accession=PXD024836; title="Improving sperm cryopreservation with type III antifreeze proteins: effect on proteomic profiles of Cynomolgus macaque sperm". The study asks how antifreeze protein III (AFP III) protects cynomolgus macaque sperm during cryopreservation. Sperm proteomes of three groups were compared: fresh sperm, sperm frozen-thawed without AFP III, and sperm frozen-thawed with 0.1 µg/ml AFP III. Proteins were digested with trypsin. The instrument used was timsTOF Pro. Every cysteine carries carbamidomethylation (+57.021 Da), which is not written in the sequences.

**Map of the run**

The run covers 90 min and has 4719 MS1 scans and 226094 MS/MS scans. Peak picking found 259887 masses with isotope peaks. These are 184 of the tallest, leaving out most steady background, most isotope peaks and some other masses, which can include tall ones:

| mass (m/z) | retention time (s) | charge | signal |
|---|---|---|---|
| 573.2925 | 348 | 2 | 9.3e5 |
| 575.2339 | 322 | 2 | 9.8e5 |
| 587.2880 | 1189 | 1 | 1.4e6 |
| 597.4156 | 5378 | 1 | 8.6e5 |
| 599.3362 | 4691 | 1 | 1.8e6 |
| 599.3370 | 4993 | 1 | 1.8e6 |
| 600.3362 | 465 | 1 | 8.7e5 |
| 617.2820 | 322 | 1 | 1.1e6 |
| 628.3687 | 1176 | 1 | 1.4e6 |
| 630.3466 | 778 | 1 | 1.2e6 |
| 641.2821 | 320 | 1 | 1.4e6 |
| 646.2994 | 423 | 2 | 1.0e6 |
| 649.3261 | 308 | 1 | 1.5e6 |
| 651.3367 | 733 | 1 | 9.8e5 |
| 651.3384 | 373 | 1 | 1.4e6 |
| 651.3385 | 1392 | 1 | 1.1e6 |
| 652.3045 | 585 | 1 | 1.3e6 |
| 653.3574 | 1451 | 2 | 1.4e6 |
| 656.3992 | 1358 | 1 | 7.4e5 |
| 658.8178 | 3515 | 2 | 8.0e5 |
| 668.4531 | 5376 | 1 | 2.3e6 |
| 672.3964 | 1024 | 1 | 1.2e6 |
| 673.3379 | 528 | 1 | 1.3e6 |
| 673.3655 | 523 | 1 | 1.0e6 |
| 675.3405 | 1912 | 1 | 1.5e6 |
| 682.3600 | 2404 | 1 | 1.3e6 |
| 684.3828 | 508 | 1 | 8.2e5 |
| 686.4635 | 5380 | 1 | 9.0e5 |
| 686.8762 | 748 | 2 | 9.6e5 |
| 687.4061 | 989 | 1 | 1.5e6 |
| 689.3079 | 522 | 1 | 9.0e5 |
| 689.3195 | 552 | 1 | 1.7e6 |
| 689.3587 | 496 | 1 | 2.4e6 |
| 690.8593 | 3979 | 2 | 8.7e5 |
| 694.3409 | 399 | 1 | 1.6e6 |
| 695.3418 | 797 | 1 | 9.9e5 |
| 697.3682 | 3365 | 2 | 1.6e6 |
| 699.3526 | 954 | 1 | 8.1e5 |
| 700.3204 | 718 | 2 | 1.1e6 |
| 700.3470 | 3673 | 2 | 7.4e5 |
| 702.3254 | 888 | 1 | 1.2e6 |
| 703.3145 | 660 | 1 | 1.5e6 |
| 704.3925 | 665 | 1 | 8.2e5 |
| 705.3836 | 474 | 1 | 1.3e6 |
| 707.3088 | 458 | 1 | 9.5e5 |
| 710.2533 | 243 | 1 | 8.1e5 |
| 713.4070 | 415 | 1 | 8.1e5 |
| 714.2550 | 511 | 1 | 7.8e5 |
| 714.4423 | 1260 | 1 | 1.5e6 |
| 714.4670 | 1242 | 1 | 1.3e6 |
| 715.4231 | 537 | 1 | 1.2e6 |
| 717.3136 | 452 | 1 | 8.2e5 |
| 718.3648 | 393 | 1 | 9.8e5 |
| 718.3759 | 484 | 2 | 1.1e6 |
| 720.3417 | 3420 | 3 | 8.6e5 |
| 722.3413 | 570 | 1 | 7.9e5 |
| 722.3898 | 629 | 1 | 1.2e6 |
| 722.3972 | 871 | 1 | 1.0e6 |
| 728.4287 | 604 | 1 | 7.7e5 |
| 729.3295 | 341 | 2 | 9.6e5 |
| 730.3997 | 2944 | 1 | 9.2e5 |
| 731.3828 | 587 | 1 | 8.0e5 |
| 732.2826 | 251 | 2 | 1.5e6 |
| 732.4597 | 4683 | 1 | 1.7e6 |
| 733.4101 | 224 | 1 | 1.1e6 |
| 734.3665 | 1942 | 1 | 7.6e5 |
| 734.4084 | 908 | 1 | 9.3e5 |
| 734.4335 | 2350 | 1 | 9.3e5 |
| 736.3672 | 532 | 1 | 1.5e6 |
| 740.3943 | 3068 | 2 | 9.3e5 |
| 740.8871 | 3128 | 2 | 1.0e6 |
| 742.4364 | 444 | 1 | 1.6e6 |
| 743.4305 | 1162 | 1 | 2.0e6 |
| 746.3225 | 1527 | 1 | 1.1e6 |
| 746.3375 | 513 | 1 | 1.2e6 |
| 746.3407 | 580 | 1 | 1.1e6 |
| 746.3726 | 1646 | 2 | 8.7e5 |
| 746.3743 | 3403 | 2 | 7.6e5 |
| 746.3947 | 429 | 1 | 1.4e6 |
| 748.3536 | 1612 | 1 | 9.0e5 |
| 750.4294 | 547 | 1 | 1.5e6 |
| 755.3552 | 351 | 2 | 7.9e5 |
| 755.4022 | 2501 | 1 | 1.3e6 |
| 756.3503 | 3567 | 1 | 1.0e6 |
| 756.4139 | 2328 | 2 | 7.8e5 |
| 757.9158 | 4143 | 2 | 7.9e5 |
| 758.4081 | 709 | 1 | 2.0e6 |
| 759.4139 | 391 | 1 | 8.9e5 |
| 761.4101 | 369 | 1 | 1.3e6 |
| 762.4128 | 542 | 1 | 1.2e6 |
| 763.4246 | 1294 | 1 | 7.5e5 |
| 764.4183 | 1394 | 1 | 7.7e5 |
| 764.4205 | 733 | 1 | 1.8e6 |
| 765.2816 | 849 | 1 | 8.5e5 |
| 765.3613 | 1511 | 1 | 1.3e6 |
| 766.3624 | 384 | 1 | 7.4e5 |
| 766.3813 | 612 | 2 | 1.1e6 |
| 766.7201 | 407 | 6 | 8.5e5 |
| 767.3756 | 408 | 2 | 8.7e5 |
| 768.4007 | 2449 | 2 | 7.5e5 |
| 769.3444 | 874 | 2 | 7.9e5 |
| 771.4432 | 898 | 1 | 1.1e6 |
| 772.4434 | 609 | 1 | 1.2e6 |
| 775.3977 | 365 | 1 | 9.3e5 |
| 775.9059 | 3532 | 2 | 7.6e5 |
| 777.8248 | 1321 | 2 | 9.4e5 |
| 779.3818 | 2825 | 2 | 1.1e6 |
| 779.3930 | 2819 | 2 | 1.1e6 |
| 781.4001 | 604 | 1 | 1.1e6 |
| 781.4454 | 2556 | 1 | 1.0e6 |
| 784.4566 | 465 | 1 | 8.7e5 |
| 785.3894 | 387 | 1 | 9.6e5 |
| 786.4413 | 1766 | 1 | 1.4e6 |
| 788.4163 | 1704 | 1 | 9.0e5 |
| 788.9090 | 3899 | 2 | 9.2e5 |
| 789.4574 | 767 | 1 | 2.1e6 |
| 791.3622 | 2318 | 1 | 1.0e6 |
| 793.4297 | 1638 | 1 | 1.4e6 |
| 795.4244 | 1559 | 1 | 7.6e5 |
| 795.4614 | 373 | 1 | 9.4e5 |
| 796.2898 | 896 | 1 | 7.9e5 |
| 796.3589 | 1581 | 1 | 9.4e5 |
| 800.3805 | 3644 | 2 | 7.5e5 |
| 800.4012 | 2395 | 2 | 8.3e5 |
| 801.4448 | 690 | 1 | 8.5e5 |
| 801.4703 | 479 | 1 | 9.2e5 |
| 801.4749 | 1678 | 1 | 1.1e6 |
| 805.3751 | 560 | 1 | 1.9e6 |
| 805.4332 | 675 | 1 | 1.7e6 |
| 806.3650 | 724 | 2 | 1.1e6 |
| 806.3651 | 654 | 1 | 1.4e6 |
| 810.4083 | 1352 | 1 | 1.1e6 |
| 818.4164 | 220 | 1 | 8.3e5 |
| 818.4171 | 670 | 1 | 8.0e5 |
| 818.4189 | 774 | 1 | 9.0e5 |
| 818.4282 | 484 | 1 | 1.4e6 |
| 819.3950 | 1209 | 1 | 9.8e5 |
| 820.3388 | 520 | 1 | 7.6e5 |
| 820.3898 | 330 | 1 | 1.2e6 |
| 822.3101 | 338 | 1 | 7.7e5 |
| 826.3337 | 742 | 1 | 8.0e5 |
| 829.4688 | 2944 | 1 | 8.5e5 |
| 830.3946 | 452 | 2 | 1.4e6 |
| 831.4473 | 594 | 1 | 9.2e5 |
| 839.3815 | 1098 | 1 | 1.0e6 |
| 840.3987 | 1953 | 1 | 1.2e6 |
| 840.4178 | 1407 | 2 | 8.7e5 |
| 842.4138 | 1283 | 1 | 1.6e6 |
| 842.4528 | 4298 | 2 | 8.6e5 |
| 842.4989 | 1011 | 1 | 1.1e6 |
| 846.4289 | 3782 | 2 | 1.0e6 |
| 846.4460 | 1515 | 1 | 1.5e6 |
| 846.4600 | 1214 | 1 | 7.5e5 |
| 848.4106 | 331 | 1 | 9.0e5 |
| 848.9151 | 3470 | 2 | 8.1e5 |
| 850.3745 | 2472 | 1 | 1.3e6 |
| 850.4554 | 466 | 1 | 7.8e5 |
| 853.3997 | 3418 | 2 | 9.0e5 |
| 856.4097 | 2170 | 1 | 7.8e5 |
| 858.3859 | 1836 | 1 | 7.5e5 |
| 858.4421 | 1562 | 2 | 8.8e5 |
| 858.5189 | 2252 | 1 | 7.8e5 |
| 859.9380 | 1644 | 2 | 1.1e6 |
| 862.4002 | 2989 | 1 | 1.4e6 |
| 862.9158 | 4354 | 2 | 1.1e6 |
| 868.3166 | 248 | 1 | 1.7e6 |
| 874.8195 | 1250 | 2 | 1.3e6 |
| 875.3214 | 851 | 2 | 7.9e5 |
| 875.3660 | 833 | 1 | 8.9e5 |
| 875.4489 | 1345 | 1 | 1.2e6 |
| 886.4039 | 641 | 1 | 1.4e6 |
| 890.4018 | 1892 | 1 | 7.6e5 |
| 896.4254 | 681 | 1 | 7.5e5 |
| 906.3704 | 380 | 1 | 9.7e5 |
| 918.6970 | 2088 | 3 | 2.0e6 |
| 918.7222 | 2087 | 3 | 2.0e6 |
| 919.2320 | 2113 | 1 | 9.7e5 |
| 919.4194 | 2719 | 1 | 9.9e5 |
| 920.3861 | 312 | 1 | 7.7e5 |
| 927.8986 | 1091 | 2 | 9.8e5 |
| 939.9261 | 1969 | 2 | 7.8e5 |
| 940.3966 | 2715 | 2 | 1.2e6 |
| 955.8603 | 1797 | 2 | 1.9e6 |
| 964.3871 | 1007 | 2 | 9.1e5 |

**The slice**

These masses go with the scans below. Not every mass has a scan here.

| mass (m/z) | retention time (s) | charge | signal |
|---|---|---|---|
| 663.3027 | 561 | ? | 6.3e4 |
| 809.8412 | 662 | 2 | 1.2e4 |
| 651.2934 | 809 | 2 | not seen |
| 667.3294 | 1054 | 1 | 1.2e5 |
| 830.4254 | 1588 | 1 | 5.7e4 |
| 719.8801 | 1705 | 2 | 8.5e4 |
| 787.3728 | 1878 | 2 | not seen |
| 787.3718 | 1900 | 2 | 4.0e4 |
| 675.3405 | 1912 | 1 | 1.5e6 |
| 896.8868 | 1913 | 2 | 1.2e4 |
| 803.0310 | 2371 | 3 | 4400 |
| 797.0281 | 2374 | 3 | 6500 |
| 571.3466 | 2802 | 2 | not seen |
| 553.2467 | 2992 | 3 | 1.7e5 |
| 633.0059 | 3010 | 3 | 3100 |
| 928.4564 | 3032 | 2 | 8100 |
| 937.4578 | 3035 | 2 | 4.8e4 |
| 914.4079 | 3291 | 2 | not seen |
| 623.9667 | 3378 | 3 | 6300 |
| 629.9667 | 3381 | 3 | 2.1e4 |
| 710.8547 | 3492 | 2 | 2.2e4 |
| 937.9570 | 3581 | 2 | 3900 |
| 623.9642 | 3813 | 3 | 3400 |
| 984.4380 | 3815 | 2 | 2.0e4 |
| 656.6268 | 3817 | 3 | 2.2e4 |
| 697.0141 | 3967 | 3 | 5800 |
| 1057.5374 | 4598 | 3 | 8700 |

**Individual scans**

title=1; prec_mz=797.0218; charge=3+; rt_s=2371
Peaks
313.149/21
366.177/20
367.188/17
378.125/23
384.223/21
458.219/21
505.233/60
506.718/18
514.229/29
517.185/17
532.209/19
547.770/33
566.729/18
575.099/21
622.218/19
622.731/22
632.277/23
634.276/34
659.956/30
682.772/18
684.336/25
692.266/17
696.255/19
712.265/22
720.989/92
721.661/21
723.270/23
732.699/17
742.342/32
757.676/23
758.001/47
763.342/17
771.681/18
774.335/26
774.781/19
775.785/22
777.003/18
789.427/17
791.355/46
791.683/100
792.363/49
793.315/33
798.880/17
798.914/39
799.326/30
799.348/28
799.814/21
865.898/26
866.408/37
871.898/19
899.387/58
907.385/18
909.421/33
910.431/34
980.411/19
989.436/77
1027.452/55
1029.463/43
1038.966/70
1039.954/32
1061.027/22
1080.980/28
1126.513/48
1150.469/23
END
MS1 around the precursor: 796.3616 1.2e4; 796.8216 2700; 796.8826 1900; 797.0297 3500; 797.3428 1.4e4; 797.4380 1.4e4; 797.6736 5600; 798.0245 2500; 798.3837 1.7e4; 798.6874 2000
Best hit: TQT[Dehydrated]VCSFTDGALVQHQEWDGK
Reliability: 45%
Alternatives: T[Dehydrated]QTVCSFTDGALVQHQEWDGK (prob. 45%)
The site of the modification is ambiguous.
Fragment matches (best match): 505.233 y4, 634.276 y5, 899.387 y7, 1027.452 y8, 514.229 y8^2, 1126.513 y9, 684.336 y12^2, 792.363 y14^2, 865.898 y15^2, 909.421 y16^2, 989.436 y17^2, 1038.966 y18^2, 763.342 y20^3, 313.149 b3, 907.385 b8, 1150.469 b11, 980.411 y17-18^2, 791.355 prec-17^3, 791.683 prec-17^3 13C

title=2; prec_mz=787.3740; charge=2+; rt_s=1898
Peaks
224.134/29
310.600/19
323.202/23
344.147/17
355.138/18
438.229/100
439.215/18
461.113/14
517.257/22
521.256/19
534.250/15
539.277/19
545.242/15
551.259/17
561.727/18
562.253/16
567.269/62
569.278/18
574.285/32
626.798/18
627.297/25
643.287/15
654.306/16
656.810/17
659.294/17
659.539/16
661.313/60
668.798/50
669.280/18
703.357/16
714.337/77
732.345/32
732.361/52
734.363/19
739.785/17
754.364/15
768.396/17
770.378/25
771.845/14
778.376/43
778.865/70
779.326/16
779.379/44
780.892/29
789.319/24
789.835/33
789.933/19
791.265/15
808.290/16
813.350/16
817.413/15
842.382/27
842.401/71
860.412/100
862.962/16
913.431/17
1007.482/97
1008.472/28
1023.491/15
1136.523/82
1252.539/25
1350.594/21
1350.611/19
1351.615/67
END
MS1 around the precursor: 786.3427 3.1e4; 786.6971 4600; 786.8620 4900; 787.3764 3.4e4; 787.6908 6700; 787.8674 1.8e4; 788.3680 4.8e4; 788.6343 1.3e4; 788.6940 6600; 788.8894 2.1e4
Best hit: not identified

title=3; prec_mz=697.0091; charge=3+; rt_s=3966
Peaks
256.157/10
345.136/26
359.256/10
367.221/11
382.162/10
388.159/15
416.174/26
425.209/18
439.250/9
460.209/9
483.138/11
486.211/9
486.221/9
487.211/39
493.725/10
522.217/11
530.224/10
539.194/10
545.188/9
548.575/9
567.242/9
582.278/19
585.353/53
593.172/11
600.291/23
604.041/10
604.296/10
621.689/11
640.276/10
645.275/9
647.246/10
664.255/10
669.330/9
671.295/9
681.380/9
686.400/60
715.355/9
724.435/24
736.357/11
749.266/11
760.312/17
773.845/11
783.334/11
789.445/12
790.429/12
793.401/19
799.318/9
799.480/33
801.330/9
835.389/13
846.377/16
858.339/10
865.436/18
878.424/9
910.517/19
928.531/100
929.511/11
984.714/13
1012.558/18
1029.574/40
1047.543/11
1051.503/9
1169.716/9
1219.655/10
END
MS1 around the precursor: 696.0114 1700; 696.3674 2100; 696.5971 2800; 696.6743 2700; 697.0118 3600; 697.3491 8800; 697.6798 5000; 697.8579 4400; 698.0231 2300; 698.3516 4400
Best hit: SEQAALCNWTELTPEVLK
Reliability: 99%
Fragment matches: 359.256 y3, 585.353 y5, 686.400 y6, 799.480 y7, 928.531 y8, 1029.574 y9, 345.136 b3, 416.174 b4, 487.211 b5, 600.291 b6, 760.312 b7, 910.517 y8-18, 1012.558 y9-17, 736.357 y12-18^2, 793.401 y13-17^2, 582.278 b6-18, 388.159 internal-LCN, 439.250 internal-PEVL

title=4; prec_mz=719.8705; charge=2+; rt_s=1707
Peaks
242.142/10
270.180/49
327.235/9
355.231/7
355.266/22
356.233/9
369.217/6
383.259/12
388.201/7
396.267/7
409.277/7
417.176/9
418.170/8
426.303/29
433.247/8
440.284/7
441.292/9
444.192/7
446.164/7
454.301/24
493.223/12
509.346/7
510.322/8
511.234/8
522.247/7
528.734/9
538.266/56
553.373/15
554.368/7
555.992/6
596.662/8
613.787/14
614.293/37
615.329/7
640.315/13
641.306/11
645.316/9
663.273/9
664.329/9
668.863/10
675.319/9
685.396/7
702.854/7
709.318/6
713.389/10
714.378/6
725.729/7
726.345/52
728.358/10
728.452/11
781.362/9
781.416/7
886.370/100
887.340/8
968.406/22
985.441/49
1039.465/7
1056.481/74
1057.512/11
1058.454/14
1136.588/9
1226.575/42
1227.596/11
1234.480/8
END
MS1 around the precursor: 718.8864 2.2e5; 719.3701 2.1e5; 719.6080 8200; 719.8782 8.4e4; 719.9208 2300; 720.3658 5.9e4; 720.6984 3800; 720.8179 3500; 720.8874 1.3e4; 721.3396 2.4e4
Best hit: LVGLAVCSTPHER
Reliability: 99%
Fragment matches: 538.266 y4, 726.345 y6, 886.370 y7, 985.441 y8, 493.223 y8^2, 1056.481 y9, 528.734 y9^2, 1226.575 y11, 613.787 y11^2, 270.180 b3, 383.259 b4, 454.301 b5, 553.373 b6, 713.389 b7, 709.318 y6-17, 968.406 y8-17, 1039.465 y9-17, 355.266 a4, 426.303 a5, 685.396 a7, 418.170 internal-AVCS, 446.164 internal-CSTP

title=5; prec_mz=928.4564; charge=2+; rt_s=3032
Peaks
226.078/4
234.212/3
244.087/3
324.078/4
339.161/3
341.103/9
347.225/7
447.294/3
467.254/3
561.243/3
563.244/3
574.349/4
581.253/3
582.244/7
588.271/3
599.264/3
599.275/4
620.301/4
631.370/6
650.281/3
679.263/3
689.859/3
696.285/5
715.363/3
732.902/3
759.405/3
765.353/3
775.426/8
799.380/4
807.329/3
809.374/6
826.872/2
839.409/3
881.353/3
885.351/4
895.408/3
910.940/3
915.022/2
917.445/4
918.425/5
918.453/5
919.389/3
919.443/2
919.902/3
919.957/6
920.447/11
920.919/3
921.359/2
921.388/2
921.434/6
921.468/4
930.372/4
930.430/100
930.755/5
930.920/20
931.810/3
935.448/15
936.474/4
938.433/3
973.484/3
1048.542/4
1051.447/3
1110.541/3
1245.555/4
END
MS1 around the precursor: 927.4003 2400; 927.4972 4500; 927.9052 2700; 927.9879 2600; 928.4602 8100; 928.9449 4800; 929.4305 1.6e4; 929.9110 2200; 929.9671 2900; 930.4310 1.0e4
Best hit: not identified

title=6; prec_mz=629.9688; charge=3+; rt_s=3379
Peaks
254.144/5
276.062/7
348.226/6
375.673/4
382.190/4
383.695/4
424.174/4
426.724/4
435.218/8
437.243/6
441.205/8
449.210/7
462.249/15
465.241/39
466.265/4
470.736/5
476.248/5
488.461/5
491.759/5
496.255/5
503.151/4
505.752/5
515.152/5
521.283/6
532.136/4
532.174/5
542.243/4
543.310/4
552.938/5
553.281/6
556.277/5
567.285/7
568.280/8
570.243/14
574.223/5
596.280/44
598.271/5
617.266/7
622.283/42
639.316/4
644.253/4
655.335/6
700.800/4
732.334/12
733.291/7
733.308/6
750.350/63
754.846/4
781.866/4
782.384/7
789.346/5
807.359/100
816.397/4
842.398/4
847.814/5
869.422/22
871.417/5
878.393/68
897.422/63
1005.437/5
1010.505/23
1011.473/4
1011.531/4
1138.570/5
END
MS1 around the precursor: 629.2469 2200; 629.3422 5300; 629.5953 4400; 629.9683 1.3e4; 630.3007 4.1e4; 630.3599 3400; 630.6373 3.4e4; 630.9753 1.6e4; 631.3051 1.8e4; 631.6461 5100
Best hit: DVLHMPGFLAGQCDLSK
Reliability: 99%
Fragment matches: 462.249 y4, 622.283 y5, 375.673 y6^2, 807.359 y7, 878.393 y8, 496.255 y9^2, 465.241 b4, 596.280 b5, 750.350 b7, 897.422 b8, 449.210 b8^2, 1010.505 b9, 505.752 b9^2, 1138.570 b11, 871.417 b16^2, 732.334 y6-18, 733.308 y6-17, 789.346 y7-18, 437.243 a4, 869.422 a8, 276.062 internal-CD

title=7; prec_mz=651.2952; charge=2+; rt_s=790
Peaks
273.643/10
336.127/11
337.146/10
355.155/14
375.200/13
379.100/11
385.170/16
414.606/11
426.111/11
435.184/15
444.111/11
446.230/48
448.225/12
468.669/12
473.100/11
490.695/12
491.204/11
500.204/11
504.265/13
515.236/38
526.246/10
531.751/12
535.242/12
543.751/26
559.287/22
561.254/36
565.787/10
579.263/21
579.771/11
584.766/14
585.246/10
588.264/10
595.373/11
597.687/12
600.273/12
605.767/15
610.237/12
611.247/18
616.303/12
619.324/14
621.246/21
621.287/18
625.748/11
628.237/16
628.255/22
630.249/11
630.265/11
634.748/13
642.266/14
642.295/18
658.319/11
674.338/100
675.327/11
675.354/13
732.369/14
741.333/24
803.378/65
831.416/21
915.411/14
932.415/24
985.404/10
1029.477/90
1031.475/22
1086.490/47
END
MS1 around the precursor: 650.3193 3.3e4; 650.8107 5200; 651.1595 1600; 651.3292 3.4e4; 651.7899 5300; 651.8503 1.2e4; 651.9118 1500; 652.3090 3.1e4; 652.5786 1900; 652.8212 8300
Best hit: SGAGPEELDAEAR
Reliability: 99%
Fragment matches: 375.200 y3, 446.230 y4, 561.254 y5, 674.338 y6, 803.378 y7, 932.415 y8, 1029.477 y9, 515.236 y9^2, 1086.490 y10, 543.751 y10^2, 579.263 y11^2, 628.255 b7, 741.333 b8, 535.242 y10-17^2, 610.237 b7-18, 642.295 prec-18^2, 355.155 internal-AGPE

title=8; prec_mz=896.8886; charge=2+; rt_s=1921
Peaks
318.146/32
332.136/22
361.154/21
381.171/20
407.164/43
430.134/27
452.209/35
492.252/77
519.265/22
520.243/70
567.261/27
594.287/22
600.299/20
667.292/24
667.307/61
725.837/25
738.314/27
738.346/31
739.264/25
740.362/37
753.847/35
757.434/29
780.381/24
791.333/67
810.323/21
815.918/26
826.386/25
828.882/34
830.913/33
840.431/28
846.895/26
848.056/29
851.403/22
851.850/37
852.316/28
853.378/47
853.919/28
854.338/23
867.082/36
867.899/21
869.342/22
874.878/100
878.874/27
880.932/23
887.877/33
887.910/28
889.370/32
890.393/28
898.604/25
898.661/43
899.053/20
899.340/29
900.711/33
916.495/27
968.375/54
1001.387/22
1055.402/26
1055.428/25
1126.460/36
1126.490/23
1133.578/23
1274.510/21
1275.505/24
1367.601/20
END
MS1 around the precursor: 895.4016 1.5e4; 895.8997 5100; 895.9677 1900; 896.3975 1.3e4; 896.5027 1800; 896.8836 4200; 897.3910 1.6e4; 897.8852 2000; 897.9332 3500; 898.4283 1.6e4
Best hit: PDGHLFASASCDCTVR
Reliability: 70%
Fragment matches: 810.323 y6, 968.375 y8, 1055.428 y9, 1126.460 y10, 407.164 b4, 520.243 b5, 667.307 b6, 738.346 b7, 492.252 a5, 887.877 prec-18^2

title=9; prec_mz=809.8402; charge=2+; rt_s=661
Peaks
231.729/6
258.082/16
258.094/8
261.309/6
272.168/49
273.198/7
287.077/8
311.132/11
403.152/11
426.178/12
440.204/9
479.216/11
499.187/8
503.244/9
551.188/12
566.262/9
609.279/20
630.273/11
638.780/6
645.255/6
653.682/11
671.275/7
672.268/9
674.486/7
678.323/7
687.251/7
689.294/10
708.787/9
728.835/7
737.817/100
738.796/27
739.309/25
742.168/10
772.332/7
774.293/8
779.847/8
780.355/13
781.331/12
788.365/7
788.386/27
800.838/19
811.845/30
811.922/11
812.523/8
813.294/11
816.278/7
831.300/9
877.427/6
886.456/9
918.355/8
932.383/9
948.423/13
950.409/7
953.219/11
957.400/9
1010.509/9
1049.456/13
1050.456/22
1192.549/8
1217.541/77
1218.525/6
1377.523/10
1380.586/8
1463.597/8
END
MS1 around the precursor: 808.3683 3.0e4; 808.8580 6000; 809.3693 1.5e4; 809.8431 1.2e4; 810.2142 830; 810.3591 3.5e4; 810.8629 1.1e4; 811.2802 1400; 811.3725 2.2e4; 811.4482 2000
Best hit: GSPCPATCSSLNDPR
Reliability: 99%
Fragment matches: 272.168 y2, 788.386 y7, 948.423 y8, 1049.456 y9, 1217.541 y11, 609.279 y11^2, 689.294 y12^2, 737.817 y13^2, 781.331 y14^2, 499.187 b5, 671.275 b7, 831.300 b8, 918.355 b9, 772.332 y14-18^2, 813.294 b8-18, 800.838 prec-18^2, 426.178 internal-PCPA, 687.251 internal-PCPATC

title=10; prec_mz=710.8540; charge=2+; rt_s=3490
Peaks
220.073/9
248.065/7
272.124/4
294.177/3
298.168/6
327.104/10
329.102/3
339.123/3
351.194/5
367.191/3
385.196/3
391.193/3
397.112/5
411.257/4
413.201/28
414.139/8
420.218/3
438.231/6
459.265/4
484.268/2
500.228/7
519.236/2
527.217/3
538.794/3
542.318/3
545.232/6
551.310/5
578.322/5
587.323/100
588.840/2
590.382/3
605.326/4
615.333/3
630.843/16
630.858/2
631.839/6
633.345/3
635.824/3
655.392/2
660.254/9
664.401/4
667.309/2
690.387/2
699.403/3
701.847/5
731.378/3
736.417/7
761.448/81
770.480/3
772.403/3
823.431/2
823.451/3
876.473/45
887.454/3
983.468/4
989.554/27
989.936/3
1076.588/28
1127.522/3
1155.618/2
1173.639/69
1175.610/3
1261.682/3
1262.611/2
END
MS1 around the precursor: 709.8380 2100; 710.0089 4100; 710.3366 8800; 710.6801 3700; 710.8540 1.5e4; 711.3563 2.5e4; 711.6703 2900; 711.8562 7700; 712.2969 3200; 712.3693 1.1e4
Best hit: CSPSLDPLLSGFK
Reliability: 99%
Fragment matches: 294.177 y2, 351.194 y3, 438.231 y4, 551.310 y5, 664.401 y6, 761.448 y7, 876.473 y8, 989.554 y9, 1076.588 y10, 538.794 y10^2, 1173.639 y11, 587.323 y11^2, 630.843 y12^2, 248.065 b2, 545.232 b5, 660.254 b6, 983.468 b9, 1127.522 b11, 420.218 y4-18, 1155.618 y11-18, 578.322 y11-18^2, 327.104 b3-18, 414.139 b4-18, 527.217 b5-18, 220.073 a2, 701.847 prec-18^2, 411.257 internal-PLLS, 413.201 internal-PSLD

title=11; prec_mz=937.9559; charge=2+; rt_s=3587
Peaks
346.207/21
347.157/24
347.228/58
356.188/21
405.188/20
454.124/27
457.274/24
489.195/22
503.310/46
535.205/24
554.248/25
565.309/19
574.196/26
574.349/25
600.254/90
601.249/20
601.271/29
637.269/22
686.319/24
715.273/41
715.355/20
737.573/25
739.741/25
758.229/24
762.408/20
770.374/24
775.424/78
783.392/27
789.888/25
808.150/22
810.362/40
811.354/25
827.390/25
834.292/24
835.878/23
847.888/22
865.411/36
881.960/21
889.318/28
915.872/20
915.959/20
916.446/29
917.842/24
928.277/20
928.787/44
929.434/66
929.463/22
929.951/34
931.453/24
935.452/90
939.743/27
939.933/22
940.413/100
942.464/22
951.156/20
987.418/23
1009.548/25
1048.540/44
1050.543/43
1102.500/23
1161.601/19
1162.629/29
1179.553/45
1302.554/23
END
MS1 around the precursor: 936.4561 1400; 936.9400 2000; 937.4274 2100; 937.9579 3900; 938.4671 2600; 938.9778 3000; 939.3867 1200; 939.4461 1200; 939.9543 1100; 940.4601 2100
Best hit: NEN[Deamidated]LQNLLCGSGAGVISK
Reliability: 45%
Alternatives: NENLQ[Deamidated]NLLCGSGAGVISK (prob. 20%); N[Deamidated]ENLQNLLCGSGAGVISK (prob. 20%)
The site of the modification is ambiguous.
Fragment matches (best match): 347.228 y3, 503.310 y5, 574.349 y6, 775.424 y9, 935.452 y10, 1048.540 y11, 1161.601 y12, 600.254 b5, 827.390 b7, 810.362 b7-17, 929.463 prec-17^2, 356.188 internal-LQN

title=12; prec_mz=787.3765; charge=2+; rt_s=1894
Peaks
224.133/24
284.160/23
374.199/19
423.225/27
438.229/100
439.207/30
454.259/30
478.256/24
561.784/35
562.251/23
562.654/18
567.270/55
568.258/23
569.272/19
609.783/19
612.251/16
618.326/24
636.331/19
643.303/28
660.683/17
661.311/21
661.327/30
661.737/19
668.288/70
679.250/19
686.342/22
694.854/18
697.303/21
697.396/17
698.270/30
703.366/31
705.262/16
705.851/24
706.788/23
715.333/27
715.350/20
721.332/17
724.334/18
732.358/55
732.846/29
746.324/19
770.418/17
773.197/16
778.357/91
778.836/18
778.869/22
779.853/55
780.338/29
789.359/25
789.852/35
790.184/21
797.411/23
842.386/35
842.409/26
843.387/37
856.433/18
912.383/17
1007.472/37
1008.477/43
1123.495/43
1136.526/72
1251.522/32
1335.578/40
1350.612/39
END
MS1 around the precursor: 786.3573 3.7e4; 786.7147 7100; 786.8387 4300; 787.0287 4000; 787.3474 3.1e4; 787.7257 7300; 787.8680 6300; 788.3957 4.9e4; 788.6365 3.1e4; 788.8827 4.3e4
Best hit: QLVD[Dehydrated]EFQASGGVGER
Reliability: 30%
Fragment matches: 661.327 y7, 732.358 y8, 1007.472 y10, 1136.526 y11, 438.229 b4, 567.270 b5, 842.409 b7, 643.303 y7-18, 715.333 y8-17, 843.387 y9-17, 224.133 b2-18, 697.303 b6-17, 778.357 prec-18^2, 778.869 prec-17^2, 1008.477 y10 13C

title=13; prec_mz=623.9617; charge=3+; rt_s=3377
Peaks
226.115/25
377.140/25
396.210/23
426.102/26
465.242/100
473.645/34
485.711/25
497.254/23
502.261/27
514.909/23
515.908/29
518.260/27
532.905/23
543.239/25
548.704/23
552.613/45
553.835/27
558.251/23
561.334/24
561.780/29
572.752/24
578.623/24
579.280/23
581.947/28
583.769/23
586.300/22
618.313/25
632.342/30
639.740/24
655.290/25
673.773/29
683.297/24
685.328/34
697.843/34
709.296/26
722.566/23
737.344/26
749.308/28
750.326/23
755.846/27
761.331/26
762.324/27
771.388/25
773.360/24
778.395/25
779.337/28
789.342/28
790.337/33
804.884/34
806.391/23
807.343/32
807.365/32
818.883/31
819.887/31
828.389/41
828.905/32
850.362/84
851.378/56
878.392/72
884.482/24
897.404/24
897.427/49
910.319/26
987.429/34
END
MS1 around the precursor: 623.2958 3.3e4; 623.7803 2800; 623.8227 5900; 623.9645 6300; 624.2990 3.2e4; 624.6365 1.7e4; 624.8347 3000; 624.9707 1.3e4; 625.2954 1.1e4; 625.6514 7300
Best hit: unassigned

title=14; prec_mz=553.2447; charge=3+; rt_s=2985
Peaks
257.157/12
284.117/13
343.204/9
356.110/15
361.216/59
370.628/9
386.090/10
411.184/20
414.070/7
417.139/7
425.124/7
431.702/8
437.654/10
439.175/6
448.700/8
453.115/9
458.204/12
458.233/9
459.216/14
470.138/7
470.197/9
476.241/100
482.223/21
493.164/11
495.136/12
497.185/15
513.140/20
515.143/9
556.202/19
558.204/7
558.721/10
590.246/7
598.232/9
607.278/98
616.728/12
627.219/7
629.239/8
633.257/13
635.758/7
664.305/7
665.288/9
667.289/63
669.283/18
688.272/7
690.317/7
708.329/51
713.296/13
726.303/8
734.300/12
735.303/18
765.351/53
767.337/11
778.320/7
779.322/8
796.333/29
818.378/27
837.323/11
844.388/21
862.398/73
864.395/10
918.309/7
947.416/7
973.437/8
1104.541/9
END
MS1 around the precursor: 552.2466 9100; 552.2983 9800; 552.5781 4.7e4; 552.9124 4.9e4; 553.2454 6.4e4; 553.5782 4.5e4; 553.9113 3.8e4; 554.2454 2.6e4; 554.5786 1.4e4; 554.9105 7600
Best hit: FFENLNPMGNSMEK
Reliability: 60%
Fragment matches: 665.288 y6, 796.333 y7, 765.351 b6, 862.398 b7, 778.320 y7-18, 779.322 y7-17, 844.388 b7-18

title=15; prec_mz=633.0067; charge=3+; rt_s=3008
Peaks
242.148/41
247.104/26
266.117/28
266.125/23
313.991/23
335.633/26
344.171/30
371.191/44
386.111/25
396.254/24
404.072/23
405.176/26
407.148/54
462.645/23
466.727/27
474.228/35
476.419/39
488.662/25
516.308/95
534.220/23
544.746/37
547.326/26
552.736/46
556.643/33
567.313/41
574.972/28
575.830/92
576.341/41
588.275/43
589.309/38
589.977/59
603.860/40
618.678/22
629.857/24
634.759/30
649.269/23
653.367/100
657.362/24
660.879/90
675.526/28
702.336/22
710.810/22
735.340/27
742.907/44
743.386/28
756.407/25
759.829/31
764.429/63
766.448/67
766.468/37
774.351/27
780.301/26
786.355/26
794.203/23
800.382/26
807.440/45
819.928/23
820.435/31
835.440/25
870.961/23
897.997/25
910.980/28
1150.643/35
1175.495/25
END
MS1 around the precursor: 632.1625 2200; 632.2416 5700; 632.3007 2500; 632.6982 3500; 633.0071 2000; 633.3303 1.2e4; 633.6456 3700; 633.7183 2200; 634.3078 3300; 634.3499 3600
Best hit: LQEYNVGGK[Carbamyl]VIHLVER
Reliability: 40%
Fragment matches: 516.308 y4, 653.367 y5, 766.448 y6, 547.326 y9^2, 575.830 y10^2, 242.148 b2, 371.191 b3, 567.313 y10-17^2, 819.928 y14-17^2, 820.435 y14-17^2 13C

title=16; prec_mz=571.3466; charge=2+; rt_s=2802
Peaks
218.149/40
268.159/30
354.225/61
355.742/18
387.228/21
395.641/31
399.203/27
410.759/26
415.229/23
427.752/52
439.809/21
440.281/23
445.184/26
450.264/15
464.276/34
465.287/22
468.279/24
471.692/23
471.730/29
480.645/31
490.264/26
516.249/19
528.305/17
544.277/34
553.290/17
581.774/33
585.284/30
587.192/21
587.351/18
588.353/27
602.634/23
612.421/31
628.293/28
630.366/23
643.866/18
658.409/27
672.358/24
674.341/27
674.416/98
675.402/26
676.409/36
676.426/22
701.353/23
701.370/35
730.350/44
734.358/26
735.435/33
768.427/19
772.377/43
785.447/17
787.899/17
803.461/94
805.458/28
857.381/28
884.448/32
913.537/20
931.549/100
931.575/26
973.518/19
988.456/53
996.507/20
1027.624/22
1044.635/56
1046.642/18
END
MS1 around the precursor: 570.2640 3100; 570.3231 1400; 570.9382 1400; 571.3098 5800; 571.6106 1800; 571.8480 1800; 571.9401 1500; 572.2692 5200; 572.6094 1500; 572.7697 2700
Best hit: PLKEPLGFIK
Reliability: 99%
Fragment matches: 464.276 y4, 674.416 y6, 803.461 y7, 931.549 y8, 1044.635 y9, 468.279 b4, 735.435 b7, 785.447 y7-18, 913.537 y8-18, 1027.624 y9-17, 450.264 b4-18, 440.281 a4, 415.229 internal-PLGF

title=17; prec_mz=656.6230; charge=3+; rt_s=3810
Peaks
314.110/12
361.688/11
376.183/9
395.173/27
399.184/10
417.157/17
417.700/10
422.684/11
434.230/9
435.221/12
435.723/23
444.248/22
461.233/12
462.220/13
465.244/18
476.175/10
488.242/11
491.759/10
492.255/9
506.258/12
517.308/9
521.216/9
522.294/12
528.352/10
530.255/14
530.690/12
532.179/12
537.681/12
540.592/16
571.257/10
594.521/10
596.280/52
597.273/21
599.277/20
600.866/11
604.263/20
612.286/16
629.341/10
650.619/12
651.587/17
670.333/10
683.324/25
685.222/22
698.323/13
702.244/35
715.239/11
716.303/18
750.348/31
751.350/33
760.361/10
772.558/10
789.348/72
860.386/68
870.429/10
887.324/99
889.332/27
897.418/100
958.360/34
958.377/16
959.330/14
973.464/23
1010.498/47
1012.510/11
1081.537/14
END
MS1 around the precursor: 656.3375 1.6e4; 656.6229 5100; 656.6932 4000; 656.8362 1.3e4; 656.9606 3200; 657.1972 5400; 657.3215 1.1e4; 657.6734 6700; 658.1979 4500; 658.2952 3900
Against scan 6, this peptide measures about 79.96 Da heavier. The peaks in common include that scan's b4, b5, b7, b8 and b9. Moved by the same mass: that scan's y5 to 702.244, y7 to 887.324, y8 to 958.360.
Best hit: DVLHMPGFLAGQCDLS[Phospho]K
Reliability: 95%
Fragment matches: 314.110 y2, 702.244 y5, 887.324 y7, 958.360 y8, 465.244 b4, 596.280 b5, 750.348 b7, 897.418 b8, 1010.498 b9, 1081.537 b10, 444.248 y4-98, 604.263 y5-98, 685.222 y5-17, 789.348 y7-98, 395.173 y7-98^2, 860.386 y8-98, 973.464 y9-98, 650.619 prec-18^3

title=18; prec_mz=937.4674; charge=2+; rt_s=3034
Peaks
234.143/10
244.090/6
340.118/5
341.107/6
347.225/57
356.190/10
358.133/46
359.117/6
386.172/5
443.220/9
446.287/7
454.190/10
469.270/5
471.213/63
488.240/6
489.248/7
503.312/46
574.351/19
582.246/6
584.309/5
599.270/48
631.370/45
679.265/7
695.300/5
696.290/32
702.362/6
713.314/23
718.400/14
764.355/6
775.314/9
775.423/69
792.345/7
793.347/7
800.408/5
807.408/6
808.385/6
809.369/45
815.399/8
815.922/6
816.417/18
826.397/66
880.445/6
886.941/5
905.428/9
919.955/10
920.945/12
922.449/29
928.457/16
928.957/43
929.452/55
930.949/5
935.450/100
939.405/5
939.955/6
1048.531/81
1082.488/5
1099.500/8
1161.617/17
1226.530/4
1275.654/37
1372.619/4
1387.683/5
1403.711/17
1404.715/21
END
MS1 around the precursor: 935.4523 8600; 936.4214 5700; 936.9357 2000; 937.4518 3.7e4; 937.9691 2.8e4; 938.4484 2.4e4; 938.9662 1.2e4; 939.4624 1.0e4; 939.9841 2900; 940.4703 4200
Best hit: NENLQNLLCGSGAGVISK
Reliability: 99%
Fragment matches: 234.143 y2, 347.225 y3, 446.287 y4, 503.312 y5, 574.351 y6, 631.370 y7, 718.400 y8, 775.423 y9, 935.450 y10, 1048.531 y11, 1161.617 y12, 1275.654 y13, 1403.711 y14, 702.362 y14^2, 815.922 y16^2, 880.445 y17^2, 244.090 b2, 358.133 b3, 471.213 b4, 599.270 b5, 713.314 b6, 826.397 b7, 1099.500 b9, 807.408 y16-17^2, 340.118 b3-18, 341.107 b3-17, 454.190 b4-17, 582.246 b5-17, 695.300 b6-18, 696.290 b6-17, 808.385 b7-18, 809.369 b7-17, 922.449 b8-17, 1082.488 b9-17, 1226.530 b11-17, 443.220 a4, 928.457 prec-18^2, 928.957 prec-17^2, 356.190 internal-NLQ, 469.270 internal-LQNL, 929.452 prec-17^2 13C, 1404.715 y14 13C

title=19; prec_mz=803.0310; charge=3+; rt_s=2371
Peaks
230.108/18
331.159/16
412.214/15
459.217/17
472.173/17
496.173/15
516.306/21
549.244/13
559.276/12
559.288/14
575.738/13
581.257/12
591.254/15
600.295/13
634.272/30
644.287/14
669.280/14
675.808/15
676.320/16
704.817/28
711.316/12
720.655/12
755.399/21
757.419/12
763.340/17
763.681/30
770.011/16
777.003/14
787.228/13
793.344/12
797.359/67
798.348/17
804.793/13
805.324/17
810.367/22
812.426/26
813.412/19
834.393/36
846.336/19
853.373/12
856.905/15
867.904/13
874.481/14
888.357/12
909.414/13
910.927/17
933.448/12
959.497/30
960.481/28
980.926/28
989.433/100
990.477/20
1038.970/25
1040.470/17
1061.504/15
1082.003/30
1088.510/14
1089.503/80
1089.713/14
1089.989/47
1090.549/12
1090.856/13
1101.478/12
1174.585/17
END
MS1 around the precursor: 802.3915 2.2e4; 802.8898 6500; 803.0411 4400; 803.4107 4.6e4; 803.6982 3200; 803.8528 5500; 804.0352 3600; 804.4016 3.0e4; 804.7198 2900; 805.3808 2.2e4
Best hit: TQTVCSFTDGALVQHQEWDGK
Reliability: 90%
Fragment matches: 634.272 y5, 909.414 y16^2, 989.433 y17^2, 1038.970 y18^2, 1089.503 y19^2, 230.108 b2, 331.159 b3, 675.808 y12-17^2, 856.905 y15-18^2, 980.926 y17-17^2, 412.214 b4-18, 797.359 prec-17^3

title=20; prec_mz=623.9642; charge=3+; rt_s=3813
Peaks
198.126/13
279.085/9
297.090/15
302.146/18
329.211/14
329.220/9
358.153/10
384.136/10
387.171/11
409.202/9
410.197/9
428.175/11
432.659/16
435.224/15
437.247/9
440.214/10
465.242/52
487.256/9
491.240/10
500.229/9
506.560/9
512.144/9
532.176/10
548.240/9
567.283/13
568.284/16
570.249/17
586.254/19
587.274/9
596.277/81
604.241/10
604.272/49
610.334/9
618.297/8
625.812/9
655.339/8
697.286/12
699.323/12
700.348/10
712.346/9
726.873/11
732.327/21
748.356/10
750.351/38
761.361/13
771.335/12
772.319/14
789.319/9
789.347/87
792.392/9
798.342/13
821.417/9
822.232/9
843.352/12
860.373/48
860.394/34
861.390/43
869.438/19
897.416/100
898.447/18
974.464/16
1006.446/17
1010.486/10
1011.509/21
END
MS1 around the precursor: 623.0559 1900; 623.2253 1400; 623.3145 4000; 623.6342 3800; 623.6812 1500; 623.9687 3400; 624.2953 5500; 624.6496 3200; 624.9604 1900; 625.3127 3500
Compared with scan 6, this peptide measures about 18.01 Da lighter. The peaks in common include scan 6's b4, b5, b7, b8 and b9. Moved by the same mass: that scan's y5 to 604.272, y7 to 789.347, y8 to 860.394.
Best hit: DVLHMPGFLAGQCDLS[Dehydrated]K
Reliability: 55%
Alternatives: DVLHMPGFLAGQCD[Dehydrated]LSK (prob. 30%)
The site of the modification is ambiguous.
Fragment matches (best match): 329.220 y3, 604.272 y5, 732.327 y6, 789.347 y7, 860.394 y8, 465.242 b4, 596.277 b5, 750.351 b7, 897.416 b8, 1010.486 b9, 771.335 b14^2, 198.126 y2-18, 586.254 y5-18, 358.153 y6-17^2, 772.319 y7-17, 843.352 y8-17, 440.214 b8-18^2, 437.247 a4, 568.284 a5, 618.297 prec-17^3, 302.146 internal-PGF

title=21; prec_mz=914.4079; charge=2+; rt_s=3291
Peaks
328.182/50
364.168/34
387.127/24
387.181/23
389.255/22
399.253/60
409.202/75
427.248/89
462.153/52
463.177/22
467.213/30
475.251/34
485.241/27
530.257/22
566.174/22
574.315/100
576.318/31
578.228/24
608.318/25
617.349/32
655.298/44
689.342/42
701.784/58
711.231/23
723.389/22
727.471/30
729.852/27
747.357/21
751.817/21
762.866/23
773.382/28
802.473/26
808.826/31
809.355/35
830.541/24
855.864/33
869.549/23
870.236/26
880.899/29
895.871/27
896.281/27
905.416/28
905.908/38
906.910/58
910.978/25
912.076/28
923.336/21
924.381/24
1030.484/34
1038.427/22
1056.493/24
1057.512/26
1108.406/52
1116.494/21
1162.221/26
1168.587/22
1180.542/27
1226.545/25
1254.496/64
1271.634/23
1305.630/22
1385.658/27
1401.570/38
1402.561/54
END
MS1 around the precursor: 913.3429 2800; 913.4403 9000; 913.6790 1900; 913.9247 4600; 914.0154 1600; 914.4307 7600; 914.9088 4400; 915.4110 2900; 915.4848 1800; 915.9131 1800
Best hit: VIDVFDTNDDGEVDFK
Reliability: 99%
Fragment matches: 409.202 y3, 809.355 y7, 924.381 y8, 1038.427 y9, 1254.496 y11, 1401.570 y12, 328.182 b3, 427.248 b4, 574.315 b5, 689.342 b6, 855.864 y15-18^2, 399.253 a4, 475.251 internal-IDVF, 1402.561 y12 13C

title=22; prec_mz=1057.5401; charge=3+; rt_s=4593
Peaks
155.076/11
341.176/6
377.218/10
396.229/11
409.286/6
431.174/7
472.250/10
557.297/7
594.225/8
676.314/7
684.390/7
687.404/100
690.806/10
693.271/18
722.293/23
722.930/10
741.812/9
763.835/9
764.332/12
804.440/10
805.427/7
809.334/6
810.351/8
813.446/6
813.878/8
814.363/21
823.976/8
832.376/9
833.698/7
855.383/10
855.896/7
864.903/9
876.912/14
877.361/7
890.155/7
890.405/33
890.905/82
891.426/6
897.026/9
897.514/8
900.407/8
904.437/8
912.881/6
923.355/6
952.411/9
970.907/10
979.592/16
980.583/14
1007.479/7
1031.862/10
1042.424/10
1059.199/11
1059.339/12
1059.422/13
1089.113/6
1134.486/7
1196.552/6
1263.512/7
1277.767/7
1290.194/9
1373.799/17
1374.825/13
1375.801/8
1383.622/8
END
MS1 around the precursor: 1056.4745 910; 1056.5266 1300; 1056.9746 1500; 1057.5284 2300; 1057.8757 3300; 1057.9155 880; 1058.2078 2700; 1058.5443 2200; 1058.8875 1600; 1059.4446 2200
Best hit: ATEEYQSGQGTQVFVTAPPSLPVVIGPLER
Reliability: 60%
Fragment matches: 684.390 y6, 979.592 y9, 1373.799 y13, 687.404 y13^2, 722.930 y14^2, 1089.113 y21^2, 431.174 b4, 594.225 b5, 722.293 b6, 809.334 b7, 1134.486 b11-18, 1263.512 b12-17

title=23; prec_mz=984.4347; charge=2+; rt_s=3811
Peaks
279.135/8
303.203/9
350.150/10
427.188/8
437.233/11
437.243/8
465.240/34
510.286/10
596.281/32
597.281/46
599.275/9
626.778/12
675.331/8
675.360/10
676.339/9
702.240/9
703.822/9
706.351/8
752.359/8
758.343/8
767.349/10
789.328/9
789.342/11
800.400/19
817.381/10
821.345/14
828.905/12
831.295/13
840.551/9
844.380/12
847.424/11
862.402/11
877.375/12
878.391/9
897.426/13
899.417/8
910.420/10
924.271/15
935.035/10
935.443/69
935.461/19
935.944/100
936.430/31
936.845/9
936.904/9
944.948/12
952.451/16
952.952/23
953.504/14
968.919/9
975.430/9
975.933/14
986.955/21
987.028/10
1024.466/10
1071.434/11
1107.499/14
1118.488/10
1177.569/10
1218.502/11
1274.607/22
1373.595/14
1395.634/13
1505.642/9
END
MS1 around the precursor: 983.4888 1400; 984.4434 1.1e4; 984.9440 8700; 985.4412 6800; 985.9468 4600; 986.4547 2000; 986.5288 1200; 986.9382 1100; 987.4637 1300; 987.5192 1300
Same neutral mass as scan 17, in a different charge state and at about the same time. Shared peaks include scan 17's b4, b5, b8 and y5.
Best hit: DVLHMPGFLAGQCDLS[Phospho]K
Reliability: 95%
Fragment matches: 427.188 y3, 702.240 y5, 1071.434 y9, 1218.502 y10, 877.375 y15^2, 465.240 b4, 596.281 b5, 897.426 b8, 789.342 y7-98, 1177.569 y11-98, 1274.607 y12-98, 862.402 b16-98^2, 437.243 a4, 935.443 prec-98^2, 975.430 prec-18^2, 935.944 prec-98^2 13C, 975.933 prec-18^2 13C

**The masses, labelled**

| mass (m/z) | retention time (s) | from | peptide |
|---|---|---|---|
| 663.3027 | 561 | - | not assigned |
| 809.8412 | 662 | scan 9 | GSPCPATCSSLNDPR |
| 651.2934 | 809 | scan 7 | SGAGPEELDAEAR |
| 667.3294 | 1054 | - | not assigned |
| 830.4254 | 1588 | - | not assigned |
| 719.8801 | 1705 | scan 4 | LVGLAVCSTPHER |
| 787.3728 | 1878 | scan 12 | QLVD[Dehydrated]EFQASGGVGER (only a guess) |
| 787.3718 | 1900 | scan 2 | not assigned |
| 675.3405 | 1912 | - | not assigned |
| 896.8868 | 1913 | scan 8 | PDGHLFASASCDCTVR (uncertain) |
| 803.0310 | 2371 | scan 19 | TQTVCSFTDGALVQHQEWDGK |
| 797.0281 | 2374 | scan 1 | TQT[Dehydrated]VCSFTDGALVQHQEWDGK (site uncertain) |
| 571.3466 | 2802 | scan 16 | PLKEPLGFIK |
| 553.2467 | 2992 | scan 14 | FFENLNPMGNSMEK (uncertain) |
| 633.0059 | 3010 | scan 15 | LQEYNVGGK[Carbamyl]VIHLVER (only a guess) |
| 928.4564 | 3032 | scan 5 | not assigned |
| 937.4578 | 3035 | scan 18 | NENLQNLLCGSGAGVISK |
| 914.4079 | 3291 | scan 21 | VIDVFDTNDDGEVDFK |
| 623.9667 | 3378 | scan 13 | not assigned |
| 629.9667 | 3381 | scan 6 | DVLHMPGFLAGQCDLSK |
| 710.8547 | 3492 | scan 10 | CSPSLDPLLSGFK |
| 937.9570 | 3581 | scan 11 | NEN[Deamidated]LQNLLCGSGAGVISK (site uncertain) |
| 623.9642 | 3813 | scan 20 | DVLHMPGFLAGQCDLS[Dehydrated]K (site uncertain) |
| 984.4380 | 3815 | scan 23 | DVLHMPGFLAGQCDLS[Phospho]K |
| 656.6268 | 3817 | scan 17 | DVLHMPGFLAGQCDLS[Phospho]K |
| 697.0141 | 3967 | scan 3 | SEQAALCNWTELTPEVLK |
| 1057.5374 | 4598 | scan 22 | ATEEYQSGQGTQVFVTAPPSLPVVIGPLER (uncertain) |